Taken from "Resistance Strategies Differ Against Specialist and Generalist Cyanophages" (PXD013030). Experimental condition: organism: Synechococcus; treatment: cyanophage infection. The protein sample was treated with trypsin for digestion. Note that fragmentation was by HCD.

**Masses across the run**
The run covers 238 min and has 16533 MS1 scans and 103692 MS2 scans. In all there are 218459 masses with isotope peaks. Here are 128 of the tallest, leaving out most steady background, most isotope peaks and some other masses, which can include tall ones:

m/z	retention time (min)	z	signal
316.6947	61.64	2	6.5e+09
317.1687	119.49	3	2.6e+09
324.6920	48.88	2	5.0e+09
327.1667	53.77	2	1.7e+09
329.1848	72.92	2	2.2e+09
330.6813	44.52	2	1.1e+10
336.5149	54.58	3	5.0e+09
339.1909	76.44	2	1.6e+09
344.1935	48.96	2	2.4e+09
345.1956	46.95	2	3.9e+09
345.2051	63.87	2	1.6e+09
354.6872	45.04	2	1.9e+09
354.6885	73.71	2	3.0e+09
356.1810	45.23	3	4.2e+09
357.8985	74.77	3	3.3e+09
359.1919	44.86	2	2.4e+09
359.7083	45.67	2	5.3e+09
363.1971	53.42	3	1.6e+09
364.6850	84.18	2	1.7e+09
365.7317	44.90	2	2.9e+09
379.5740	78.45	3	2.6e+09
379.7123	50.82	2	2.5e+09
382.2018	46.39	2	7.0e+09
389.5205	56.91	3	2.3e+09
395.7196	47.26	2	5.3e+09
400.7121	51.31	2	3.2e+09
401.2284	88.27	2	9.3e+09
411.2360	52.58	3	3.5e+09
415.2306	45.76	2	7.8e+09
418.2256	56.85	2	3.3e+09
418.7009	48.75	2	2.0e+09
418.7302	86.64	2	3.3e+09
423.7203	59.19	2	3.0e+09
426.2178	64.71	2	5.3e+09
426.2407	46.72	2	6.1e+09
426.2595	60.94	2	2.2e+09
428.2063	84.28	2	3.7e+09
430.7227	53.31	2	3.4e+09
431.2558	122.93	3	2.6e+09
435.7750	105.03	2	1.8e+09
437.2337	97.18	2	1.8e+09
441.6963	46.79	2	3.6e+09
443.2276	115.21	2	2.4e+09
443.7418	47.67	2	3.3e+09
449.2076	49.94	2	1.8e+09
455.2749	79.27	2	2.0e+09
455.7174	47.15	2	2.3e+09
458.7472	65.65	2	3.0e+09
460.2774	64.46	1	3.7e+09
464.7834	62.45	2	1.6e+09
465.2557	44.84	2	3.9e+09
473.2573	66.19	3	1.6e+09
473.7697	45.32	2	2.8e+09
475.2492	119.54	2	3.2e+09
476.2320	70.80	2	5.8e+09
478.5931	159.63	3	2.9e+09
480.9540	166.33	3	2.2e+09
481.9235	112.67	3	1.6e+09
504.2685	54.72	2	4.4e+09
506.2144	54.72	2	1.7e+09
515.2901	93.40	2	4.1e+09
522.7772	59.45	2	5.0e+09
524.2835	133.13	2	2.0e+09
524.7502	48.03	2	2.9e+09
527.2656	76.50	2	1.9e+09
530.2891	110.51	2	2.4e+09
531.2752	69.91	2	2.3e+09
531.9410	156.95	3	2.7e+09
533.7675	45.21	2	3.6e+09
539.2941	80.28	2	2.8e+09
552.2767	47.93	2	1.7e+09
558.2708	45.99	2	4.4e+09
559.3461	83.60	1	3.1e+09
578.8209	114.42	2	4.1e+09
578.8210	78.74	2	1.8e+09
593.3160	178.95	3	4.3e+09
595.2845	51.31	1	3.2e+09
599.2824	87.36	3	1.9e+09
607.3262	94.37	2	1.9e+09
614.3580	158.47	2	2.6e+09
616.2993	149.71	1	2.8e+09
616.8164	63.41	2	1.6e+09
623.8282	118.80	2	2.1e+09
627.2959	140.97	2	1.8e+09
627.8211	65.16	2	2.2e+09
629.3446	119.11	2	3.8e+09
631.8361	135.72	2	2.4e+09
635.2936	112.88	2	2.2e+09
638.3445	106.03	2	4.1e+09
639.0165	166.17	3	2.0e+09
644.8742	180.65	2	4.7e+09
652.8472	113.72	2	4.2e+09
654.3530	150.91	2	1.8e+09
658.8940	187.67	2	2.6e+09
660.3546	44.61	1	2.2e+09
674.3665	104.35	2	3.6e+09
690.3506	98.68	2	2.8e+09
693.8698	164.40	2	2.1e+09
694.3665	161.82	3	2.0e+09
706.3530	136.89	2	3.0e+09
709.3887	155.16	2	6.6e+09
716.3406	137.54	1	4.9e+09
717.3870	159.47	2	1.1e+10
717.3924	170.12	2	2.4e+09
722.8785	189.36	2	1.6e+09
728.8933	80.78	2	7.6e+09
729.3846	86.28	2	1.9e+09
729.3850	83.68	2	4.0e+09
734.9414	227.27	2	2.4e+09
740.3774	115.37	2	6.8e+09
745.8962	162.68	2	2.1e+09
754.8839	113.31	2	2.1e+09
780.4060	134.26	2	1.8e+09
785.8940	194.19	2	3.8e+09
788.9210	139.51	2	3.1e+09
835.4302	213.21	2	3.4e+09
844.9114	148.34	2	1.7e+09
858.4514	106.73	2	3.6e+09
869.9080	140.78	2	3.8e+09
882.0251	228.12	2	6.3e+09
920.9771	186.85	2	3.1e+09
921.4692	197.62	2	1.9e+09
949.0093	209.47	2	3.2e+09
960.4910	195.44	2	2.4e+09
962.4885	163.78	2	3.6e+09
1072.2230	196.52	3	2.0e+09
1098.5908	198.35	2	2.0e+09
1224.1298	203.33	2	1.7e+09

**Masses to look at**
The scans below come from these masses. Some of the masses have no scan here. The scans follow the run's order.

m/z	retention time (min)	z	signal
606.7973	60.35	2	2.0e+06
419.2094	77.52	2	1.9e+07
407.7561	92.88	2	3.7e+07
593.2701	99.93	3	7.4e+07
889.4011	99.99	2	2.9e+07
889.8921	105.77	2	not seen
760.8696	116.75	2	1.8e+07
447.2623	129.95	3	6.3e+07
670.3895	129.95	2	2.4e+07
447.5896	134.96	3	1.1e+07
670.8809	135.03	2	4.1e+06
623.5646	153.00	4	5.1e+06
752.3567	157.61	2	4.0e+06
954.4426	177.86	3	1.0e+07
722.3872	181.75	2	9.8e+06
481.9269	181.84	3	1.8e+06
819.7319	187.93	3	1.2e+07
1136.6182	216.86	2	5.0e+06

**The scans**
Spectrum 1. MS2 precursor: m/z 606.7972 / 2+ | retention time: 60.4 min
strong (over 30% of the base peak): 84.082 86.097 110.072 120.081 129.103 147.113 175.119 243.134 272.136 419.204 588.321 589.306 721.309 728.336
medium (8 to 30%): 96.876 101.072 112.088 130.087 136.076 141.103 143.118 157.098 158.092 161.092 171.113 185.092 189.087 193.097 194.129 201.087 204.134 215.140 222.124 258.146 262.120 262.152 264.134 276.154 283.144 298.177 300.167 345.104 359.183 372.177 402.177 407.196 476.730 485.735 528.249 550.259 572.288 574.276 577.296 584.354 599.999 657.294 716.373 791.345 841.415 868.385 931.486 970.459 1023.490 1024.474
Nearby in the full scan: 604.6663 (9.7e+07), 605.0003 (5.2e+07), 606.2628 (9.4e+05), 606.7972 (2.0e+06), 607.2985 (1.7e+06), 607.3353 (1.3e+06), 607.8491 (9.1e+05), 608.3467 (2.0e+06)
Leading candidate: LEELAEHESR (prob. 99%)
Fragment ions: y1 175.12; imm(L/I) 86.10; y6 728.34; b2 243.13; imm(H) 110.07; a2 215.14; b3 372.18; y8²⁺ 485.74; y8 970.46; y7 841.42; y4 528.25; imm(R-NH3) 112.09; y5 657.29; y1-NH3 158.09; y2 262.15; y8-H2O²⁺ 476.73; y9²⁺ 550.26

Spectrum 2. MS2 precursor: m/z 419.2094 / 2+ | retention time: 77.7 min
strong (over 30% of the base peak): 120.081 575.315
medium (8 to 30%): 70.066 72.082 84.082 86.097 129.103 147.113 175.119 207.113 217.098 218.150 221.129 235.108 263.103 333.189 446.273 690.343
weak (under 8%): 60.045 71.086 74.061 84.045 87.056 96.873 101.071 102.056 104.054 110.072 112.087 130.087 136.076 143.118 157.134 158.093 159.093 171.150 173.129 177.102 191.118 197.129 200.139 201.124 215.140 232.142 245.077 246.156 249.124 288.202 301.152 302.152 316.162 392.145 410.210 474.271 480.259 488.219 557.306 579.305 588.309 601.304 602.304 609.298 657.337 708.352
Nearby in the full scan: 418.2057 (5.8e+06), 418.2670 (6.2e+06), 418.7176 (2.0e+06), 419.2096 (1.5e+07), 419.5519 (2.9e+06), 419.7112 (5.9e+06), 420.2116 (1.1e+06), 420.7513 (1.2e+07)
Leading candidate: FDELSAR (prob. 99%)
Fragment ions: imm(F) 120.08; y5 575.32; y6 690.34; imm(L/I) 86.10; a2 235.11; y1 175.12; b2 263.10; y3 333.19; y4 446.27; LS-CO internal 173.13; LS internal 201.12; y5-H2O 557.31; b3 392.15; imm(E) 102.06; imm(S) 60.05; y2 246.16; DE internal 245.08; imm(E-H2O) 84.05; y1-NH3 158.09; y3-NH3 316.16; imm(R-NH3) 112.09

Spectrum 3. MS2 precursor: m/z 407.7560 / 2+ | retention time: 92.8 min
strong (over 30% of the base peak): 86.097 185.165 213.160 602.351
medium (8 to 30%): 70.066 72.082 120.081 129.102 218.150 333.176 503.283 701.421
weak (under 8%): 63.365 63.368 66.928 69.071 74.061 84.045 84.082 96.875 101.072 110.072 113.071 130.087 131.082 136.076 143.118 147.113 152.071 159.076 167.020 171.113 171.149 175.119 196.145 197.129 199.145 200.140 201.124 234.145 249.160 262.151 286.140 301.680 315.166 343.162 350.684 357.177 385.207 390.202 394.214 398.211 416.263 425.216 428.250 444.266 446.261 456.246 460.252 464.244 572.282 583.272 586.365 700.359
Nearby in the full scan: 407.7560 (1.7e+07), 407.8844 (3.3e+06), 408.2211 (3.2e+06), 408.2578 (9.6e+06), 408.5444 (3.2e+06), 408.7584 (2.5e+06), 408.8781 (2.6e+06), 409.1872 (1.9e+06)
Leading candidate: IVVGIDAK (prob. 99%)
Fragment ions: imm(L/I) 86.10; a2 185.17; y6 602.35; b2 213.16; imm(V) 72.08; y5 503.28; y2 218.15; y7 701.42; y3 333.18; y1-H2O 129.10; y1 147.11; VGID internal 385.21; y2-H2O 200.14; imm(K-NH3) 84.08; GID internal 286.14; GI-CO internal 143.12; GIDA internal 357.18; y1-NH3 130.09; y4-H2O 428.25; VV-CO internal 171.15; y4 446.26; GI internal 171.11; VV internal 199.15; y2-NH3 201.12; y6²⁺ 301.68; y3-H2O 315.17

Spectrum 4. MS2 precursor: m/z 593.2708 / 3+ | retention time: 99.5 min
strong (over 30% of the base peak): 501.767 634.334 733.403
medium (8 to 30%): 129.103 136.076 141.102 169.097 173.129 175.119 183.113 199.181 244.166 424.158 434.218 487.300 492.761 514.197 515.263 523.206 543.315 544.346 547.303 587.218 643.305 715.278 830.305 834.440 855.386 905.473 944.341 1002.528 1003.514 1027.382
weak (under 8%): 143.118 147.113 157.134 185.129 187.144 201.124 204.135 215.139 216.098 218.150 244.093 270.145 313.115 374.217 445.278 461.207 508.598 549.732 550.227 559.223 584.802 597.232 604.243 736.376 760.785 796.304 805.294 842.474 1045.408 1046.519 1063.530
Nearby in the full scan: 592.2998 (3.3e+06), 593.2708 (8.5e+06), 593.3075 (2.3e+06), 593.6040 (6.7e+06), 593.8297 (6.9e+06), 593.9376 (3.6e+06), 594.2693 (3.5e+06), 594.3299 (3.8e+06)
Leading candidate: HGDNYQDNTVSLC(+57.02)VR (prob. 99%)
Fragment ions: y5 634.33; y6 733.40; y7 834.44; imm(Y) 136.08; b4 424.16; b5 587.22; b9-H2O²⁺ 514.20; TV-H2O internal 183.11; b6 715.28; y3 434.22; b9²⁺ 523.21; y4 547.30; y1 175.12; b7 830.31; b8 944.34; b9-H2O 1027.38; TV-CO internal 173.13; QD internal 244.09; b9 1045.41; y9 1063.53; a5 559.22; NT internal 216.10; TV internal 201.12

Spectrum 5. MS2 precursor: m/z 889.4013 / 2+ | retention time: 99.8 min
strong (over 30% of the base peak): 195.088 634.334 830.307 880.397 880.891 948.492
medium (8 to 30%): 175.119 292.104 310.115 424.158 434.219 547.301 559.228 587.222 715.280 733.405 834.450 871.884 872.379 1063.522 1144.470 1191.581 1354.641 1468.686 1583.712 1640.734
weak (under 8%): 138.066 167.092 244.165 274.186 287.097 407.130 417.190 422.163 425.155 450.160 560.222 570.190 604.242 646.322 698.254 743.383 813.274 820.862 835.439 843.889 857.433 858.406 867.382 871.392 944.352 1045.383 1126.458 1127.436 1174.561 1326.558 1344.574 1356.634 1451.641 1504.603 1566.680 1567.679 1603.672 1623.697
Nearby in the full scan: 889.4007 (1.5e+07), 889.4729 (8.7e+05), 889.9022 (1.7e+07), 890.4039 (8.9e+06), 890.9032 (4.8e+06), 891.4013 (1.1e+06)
The same neutral mass as scan 4, at another charge and at about the same time. Shared peaks include scan 4's b8, y1, y3, y4, y5, y6, y7 and y9.
Leading candidate: HGDNYQDNTVSLC(+57.02)VR (prob. 99%)
Fragment ions: parent-NH3²⁺ 880.89; parent-H2O²⁺ 880.40; b2 195.09; y8 948.49; y5 634.33; b7 830.31; y14 1640.73; y10 1191.58; y9 1063.52; b3 310.12; b5 587.22; y1 175.12; y13 1583.71; y3 434.22; y12 1468.69; b6 715.28; b4 424.16; y6 733.41; b10 1144.47; y11 1354.64; y7 834.45; b3-H2O 292.10; y4 547.30; a5 559.23; b8 944.35; y2 274.19; y10-NH3 1174.56; b12 1344.57; b10-H2O 1126.46; b14 1603.67; a2 167.09; y3-NH3 417.19; b10-NH3 1127.44; b7-NH3 813.27; GDN internal 287.10; b13 1504.60; y13-NH3 iso1 1567.68; y13-NH3 1566.68; b5-NH3 570.19; y14-NH3 1623.70; b6-NH3 698.25; GDNY internal 450.16; b4-NH3 407.13

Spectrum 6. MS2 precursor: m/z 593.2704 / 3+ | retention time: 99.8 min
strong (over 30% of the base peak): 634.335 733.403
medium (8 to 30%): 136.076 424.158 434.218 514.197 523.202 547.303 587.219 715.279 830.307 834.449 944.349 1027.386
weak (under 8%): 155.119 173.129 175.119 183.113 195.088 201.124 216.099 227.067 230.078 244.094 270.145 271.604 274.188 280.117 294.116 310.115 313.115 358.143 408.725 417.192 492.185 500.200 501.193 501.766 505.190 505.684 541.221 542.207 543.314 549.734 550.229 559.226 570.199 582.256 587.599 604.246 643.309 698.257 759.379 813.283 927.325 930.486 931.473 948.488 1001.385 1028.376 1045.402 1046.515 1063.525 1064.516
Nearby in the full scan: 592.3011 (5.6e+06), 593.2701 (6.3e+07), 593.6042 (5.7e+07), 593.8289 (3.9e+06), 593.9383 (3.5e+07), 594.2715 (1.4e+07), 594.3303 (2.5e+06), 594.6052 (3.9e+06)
Same precursor as scan 4 and at about the same time. Shared peaks include scan 4's b9²⁺, y1, y3, y4, y5, y6, y7 and y9.
Leading candidate: HGDNYQDNTVSLC(+57.02)VR (prob. 99%)
Fragment ions: y5 634.34; y6 733.40; b4 424.16; b5 587.22; imm(Y) 136.08; b9-H2O²⁺ 514.20; y3 434.22; b6 715.28; y4 547.30; b7 830.31; b9²⁺ 523.20; b9-H2O 1027.39; y7 834.45; b8 944.35; y1 175.12; b9-NH3 1028.38; b9 1045.40; y9 1063.53; a5 559.23; y8 948.49; TV-CO internal 173.13; DN internal 230.08; y2 274.19; b5²⁺ 294.12; b2 195.09; NT internal 216.10; y3-NH3 417.19; y8-NH3 931.47; b3 310.12; y7-H2O²⁺ 408.73; TV-H2O internal 183.11; y8-H2O 930.49; b6²⁺ 358.14; parent-NH3³⁺ 587.60; QD internal 244.09; b5-NH3 570.20; b8-NH3 927.33; TV internal 201.12; b7-NH3 813.28; b6-NH3 698.26

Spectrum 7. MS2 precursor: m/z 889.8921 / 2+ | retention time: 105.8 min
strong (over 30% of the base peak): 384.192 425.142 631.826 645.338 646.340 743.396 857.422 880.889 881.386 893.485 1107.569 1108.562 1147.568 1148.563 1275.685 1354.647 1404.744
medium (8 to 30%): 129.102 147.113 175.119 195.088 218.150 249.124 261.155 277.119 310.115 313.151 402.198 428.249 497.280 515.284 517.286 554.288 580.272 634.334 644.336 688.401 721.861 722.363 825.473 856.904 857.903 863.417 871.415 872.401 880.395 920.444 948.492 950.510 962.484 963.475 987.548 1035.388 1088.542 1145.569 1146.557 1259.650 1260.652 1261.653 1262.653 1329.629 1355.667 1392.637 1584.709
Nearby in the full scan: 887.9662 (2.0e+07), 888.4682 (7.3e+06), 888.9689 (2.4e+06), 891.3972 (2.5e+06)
Relative to scan 4, the neutral mass is about 0.98 Da heavier. Shared peaks include that scan's y1 and y5. Shifted by that mass: scan 4's b4 to 425.14.
Leading candidate: HGDN(+0.98)YQDNTVSLC(+57.02)VR (prob. 75%); alternatively none of these (prob. 25%)
Fragment ions: parent-NH3²⁺ 881.39; b4 425.14; parent-H2O²⁺ 880.89; y11 1354.65; b2 195.09; y1 175.12; b3 310.12; y8 948.49; y5 634.33; y13 1584.71

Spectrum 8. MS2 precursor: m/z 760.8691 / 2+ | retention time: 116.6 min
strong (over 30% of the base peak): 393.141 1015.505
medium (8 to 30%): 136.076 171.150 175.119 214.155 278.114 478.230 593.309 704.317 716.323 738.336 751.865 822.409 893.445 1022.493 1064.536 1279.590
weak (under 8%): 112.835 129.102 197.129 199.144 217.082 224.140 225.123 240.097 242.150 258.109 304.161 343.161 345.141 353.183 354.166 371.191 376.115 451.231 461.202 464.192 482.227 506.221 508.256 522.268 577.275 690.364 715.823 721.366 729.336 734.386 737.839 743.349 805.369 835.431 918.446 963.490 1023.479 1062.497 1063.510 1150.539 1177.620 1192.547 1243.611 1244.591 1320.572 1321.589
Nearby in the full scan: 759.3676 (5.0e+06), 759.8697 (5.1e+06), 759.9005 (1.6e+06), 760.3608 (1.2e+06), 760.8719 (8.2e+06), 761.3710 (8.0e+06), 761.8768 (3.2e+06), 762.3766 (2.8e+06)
Leading candidate: QLEQEATQAAFER (prob. 99%)
Fragment ions: parent-H2O²⁺ 751.87; y8 893.45; y1 175.12; y11 1279.59; a2 214.16; y7 822.41; y9 1022.49; y5 593.31; y3 451.23; y7-NH3 805.37; b3 371.19; y10 1150.54; b2 242.15; b2-H2O 224.14; y6 721.37; b3-H2O 353.18; y4 522.27; y2 304.16; b3-NH3 354.17; b4-NH3 482.23; b2-NH3 225.12

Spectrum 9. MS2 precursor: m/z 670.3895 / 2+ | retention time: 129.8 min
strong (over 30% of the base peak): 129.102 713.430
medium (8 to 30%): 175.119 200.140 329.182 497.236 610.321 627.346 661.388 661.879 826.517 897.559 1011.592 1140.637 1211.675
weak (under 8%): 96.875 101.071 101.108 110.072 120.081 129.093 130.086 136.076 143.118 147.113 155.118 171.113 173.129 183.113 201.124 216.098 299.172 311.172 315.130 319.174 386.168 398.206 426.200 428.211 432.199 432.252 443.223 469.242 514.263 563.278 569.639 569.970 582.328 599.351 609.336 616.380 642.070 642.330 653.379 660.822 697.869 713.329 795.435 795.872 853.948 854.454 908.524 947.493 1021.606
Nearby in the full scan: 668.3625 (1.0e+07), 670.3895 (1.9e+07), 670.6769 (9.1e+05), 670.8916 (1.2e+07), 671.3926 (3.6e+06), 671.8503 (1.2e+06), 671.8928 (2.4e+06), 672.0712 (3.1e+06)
Leading candidate: KAENALPAILSGR (prob. 99%)
Fragment ions: y7 713.43; b6 627.35; y8 826.52; y12 1211.68; y11 1140.64; y10 1011.59; parent-NH3²⁺ 661.88; b6-NH3 610.32; y9 897.56; b2 200.14; b3 329.18; b5-NH3 497.24; y1 175.12; parent-H2O²⁺ 661.39; y4 432.25; b4-NH3 426.20; b5 514.26; y6-NH3 599.35; a1 101.11; AEN internal 315.13; y3 319.17; AENA internal 386.17; b3-H2O 311.17; b2-NH3 183.11; ENAL internal 428.21; b9 908.52; NAL internal 299.17; LS internal 201.12; y6 616.38; b8 795.44; LS-CO internal 173.13; b4 443.22; b6-H2O 609.34; b10 1021.61

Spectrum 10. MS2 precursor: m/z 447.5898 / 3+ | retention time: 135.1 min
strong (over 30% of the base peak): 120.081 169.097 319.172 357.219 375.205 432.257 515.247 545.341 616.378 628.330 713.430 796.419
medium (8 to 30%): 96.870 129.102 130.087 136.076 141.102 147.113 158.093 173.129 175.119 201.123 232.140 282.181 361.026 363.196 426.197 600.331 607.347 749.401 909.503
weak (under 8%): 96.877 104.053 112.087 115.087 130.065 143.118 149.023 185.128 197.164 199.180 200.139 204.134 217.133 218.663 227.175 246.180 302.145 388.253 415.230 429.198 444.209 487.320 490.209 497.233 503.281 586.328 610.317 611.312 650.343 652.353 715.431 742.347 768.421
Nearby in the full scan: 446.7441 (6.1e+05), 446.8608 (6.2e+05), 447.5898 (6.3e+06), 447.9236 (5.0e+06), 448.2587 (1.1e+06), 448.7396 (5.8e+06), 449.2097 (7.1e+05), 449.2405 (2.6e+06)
Against scan 9, this peptide measures about 0.98 Da heavier. Recurring here: scan 9's b2, y1, y3, y4, y6 and y7. Shifted by that mass: that scan's b4 to 444.21, b5 to 515.25, b6 to 628.33, b8 to 796.42, b9 to 909.50.
Leading candidate: KAEN(+0.98)ALPAILSGR (prob. 98%)
Fragment ions: y4 432.26; b6 628.33; y3 319.17; y5 545.34; y7²⁺ 357.22; b8 796.42; y6 616.38; y7 713.43; PA internal 169.10; b5 515.25; y1 175.12; PA-CO internal 141.10; LS-CO internal 173.13; b9 909.50; b4-H2O 426.20; ALP internal 282.18; y2 232.14; b7²⁺ 363.20; LS internal 201.12; a6 600.33; y1-NH3 158.09; b6-H2O 610.32; y3-NH3 302.15; EN(+0.98)AL internal 429.20; IL-CO internal 199.18; b5-H2O 497.23; b4 444.21; AL internal 185.13; b2 200.14; y4-NH3 415.23; b10-NH3²⁺ 503.28; a8 768.42; IL internal 227.18; imm(R-NH3) 112.09

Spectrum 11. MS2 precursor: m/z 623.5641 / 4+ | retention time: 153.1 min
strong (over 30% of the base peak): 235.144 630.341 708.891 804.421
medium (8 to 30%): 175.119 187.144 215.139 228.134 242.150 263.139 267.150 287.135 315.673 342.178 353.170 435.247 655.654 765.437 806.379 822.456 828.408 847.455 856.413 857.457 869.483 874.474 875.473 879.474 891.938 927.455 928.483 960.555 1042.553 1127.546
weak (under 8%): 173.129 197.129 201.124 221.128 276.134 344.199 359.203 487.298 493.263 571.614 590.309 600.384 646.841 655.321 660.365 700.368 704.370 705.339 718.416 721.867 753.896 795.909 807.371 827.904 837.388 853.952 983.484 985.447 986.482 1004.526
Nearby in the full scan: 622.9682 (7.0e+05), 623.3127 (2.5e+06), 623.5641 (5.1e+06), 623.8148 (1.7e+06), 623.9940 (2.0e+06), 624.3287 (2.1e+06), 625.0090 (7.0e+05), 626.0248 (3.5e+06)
Leading candidate: LTFFQAAGPDGHQHNPGDLVNVR with an M+1 precursor (prob. 90%)
Fragment ions: y16²⁺ 856.41; y18²⁺ 927.46; y8 869.48; y17²⁺ 891.94; b2 215.14; y1 175.12; a2 187.14; y15²⁺ iso1 828.41; y8²⁺ 435.25; y5 600.38; y15²⁺ 827.90; b2-H2O 197.13; b3-H2O 344.20; y13²⁺ 721.87; y4 487.30

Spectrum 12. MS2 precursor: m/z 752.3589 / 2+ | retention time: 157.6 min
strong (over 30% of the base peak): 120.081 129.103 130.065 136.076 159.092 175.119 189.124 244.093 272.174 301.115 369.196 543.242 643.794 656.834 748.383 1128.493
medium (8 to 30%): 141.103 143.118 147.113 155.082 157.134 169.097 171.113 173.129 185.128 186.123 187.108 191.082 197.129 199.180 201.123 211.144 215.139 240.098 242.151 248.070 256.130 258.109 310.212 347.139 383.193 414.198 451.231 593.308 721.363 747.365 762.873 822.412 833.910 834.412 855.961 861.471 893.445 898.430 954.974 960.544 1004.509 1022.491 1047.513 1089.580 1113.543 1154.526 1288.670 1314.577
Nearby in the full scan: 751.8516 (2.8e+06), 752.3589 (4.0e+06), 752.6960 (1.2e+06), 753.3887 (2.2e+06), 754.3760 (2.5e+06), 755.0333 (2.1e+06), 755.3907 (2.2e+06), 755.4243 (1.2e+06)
Relative to scan 8, the neutral mass is about 17.02 Da lighter. The peaks in common include that scan's y1, y3, y5, y6, y7, y8 and y9.
Leading candidate: (-17.03)-QLEQEATQAAFER (prob. 90%)
Fragment ions: imm(F) 120.08; y1 175.12; y7 822.41; a2 197.13; y8 893.45; y5 593.31; y3 451.23; y9 1022.49; y6 721.36

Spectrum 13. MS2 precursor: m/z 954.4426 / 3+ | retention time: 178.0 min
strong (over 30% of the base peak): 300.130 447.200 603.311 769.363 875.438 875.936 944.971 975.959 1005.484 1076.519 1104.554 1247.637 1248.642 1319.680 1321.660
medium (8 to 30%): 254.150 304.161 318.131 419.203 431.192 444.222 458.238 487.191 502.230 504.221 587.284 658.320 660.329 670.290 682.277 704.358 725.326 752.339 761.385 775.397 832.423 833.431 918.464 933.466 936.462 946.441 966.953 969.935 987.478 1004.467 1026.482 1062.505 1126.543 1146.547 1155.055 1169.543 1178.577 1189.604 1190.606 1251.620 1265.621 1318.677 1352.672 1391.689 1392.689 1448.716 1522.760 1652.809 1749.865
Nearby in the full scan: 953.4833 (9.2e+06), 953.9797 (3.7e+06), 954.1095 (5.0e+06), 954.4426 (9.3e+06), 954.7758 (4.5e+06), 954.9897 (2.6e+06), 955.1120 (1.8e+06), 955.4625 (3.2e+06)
Leading candidate: DLDYYLRYSTYAM(+15.99)LAGDTSILDER with an M+1 precursor (prob. 60%); alternatively none of these (prob. 40%)
Fragment ions: y9 1005.48; y10 1076.52; y11 iso1 1190.61; y7 833.43; y11 1189.60; y2 304.16; y9-H2O 987.48

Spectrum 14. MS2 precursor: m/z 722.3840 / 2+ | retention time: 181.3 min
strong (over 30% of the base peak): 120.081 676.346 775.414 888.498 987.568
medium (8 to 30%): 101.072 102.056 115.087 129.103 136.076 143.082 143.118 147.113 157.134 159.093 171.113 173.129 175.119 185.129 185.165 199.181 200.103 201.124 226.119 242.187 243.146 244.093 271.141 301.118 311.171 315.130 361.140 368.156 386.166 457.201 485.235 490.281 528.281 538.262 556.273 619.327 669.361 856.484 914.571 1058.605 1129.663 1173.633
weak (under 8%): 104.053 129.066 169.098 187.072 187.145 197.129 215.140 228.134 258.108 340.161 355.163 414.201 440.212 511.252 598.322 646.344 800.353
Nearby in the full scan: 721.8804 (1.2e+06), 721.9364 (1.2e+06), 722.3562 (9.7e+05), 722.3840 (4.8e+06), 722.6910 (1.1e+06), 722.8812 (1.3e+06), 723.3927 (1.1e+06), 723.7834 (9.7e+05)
Leading candidate: AAGADAVLVGEALMR (prob. 99%)
Fragment ions: y8 888.50; y6 676.35; y7 775.41; y9 987.57; b3 200.10; y1 175.12; y11 1173.63; b5 386.17; y10 1058.61; AL-CO internal 157.13; AGAD internal 315.13; b7 556.27; b6 457.20; AV-CO internal 143.12; b5-H2O 368.16; GAD internal 244.09; b2 143.08; y4 490.28; a4 243.15; AG-CO internal 101.07; AL internal 185.13; b4 271.14; a2 115.09; imm(E) 102.06; b8 669.36; AV internal 171.11; a7 528.28; y5 619.33; b7-H2O 538.26; ADA internal 258.11; imm(M) 104.05; AG internal 129.07; AD internal 187.07

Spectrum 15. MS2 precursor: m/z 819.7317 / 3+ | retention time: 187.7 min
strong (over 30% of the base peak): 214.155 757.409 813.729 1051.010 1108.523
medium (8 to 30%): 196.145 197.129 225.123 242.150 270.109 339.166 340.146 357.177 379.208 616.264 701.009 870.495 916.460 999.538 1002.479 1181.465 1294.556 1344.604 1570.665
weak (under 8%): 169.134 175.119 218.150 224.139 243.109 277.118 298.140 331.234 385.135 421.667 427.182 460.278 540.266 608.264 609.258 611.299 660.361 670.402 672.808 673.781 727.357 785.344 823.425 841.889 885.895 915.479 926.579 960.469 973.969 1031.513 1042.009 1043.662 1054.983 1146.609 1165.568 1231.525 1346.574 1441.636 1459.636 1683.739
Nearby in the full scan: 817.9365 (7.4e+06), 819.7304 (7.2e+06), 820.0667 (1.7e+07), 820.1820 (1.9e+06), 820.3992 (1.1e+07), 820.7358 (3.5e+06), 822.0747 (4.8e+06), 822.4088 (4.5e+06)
Leading candidate: QIDPGDGEDRDLFELPAEELAK (prob. 99%)
Fragment ions: y19²⁺ 1051.01; parent-H2O³⁺ 813.73; y7 757.41; a2 214.16; y20²⁺ 1108.52; b3-H2O 339.17; y16²⁺ 916.46; y7²⁺ 379.21; y19³⁺ 701.01; y8 870.50; b2-NH3 225.12; b2 242.15; b12-NH3 1294.56; y18²⁺ 1002.48; b14-NH3 1570.67; y9 999.54; DPG internal 270.11; b3 357.18; b11-NH3 1181.47; b2-H2O 224.14; PAEE internal 427.18; y10 1146.61; y2 218.15; PAEEL internal 540.27; FE internal 277.12; y14²⁺ 823.43; b19-H2O²⁺ 1054.98; y4 460.28; y17²⁺ 973.97; y3 331.23; PAE internal 298.14; b15-H2O²⁺ 841.89; b6-H2O 608.26; y6 660.36; b6-NH3 609.26; b14-H2O²⁺ 785.34; DPGD internal 385.14; y19-H2O²⁺ 1042.01; b13-NH3 1441.64; b15-NH3 1683.74

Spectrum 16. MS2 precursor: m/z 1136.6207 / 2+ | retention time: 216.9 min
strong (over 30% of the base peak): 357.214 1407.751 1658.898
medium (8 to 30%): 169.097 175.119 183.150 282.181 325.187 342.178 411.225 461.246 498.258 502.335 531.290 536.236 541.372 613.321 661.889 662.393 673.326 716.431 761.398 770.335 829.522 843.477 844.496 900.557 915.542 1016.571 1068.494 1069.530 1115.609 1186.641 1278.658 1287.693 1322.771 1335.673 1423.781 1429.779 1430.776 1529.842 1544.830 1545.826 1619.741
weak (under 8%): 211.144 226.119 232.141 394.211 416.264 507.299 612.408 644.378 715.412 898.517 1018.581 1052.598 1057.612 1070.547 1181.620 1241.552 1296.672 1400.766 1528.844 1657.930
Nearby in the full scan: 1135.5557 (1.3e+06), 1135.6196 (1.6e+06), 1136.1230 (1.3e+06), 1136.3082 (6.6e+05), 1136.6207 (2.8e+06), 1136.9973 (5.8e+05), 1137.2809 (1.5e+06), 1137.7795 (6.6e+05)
Leading candidate: ILAHYYPGTVYGPLLPALESP with an M+1 precursor (prob. 80%); alternatively none of these (prob. 20%)
Fragment ions: b15 1658.90; y6 613.32; b14 1545.83; y5-H2O 498.26; b6 761.40; b11 1278.66; b10 1115.61; b12 1335.67; y20-H2O²⁺ 1070.55

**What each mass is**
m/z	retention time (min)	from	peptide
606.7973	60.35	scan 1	LEELAEHESR
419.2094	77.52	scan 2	FDELSAR
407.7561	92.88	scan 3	IVVGIDAK
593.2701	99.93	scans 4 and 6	HGDNYQDNTVSLC(+57.02)VR
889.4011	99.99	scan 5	HGDNYQDNTVSLC(+57.02)VR
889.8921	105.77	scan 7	HGDN(+0.98)YQDNTVSLC(+57.02)VR (uncertain)
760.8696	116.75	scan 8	QLEQEATQAAFER
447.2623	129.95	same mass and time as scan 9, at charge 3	KAENALPAILSGR
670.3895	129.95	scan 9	KAENALPAILSGR
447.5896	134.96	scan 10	KAEN(+0.98)ALPAILSGR
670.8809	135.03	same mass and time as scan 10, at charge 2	KAEN(+0.98)ALPAILSGR
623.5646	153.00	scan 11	LTFFQAAGPDGHQHNPGDLVNVR with an M+1 precursor
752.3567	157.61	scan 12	(-17.03)-QLEQEATQAAFER
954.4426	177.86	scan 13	DLDYYLRYSTYAM(+15.99)LAGDTSILDER with an M+1 precursor (uncertain)
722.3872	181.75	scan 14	AAGADAVLVGEALMR
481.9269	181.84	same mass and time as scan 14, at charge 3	AAGADAVLVGEALMR
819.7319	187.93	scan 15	QIDPGDGEDRDLFELPAEELAK
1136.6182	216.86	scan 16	ILAHYYPGTVYGPLLPALESP with an M+1 precursor (uncertain)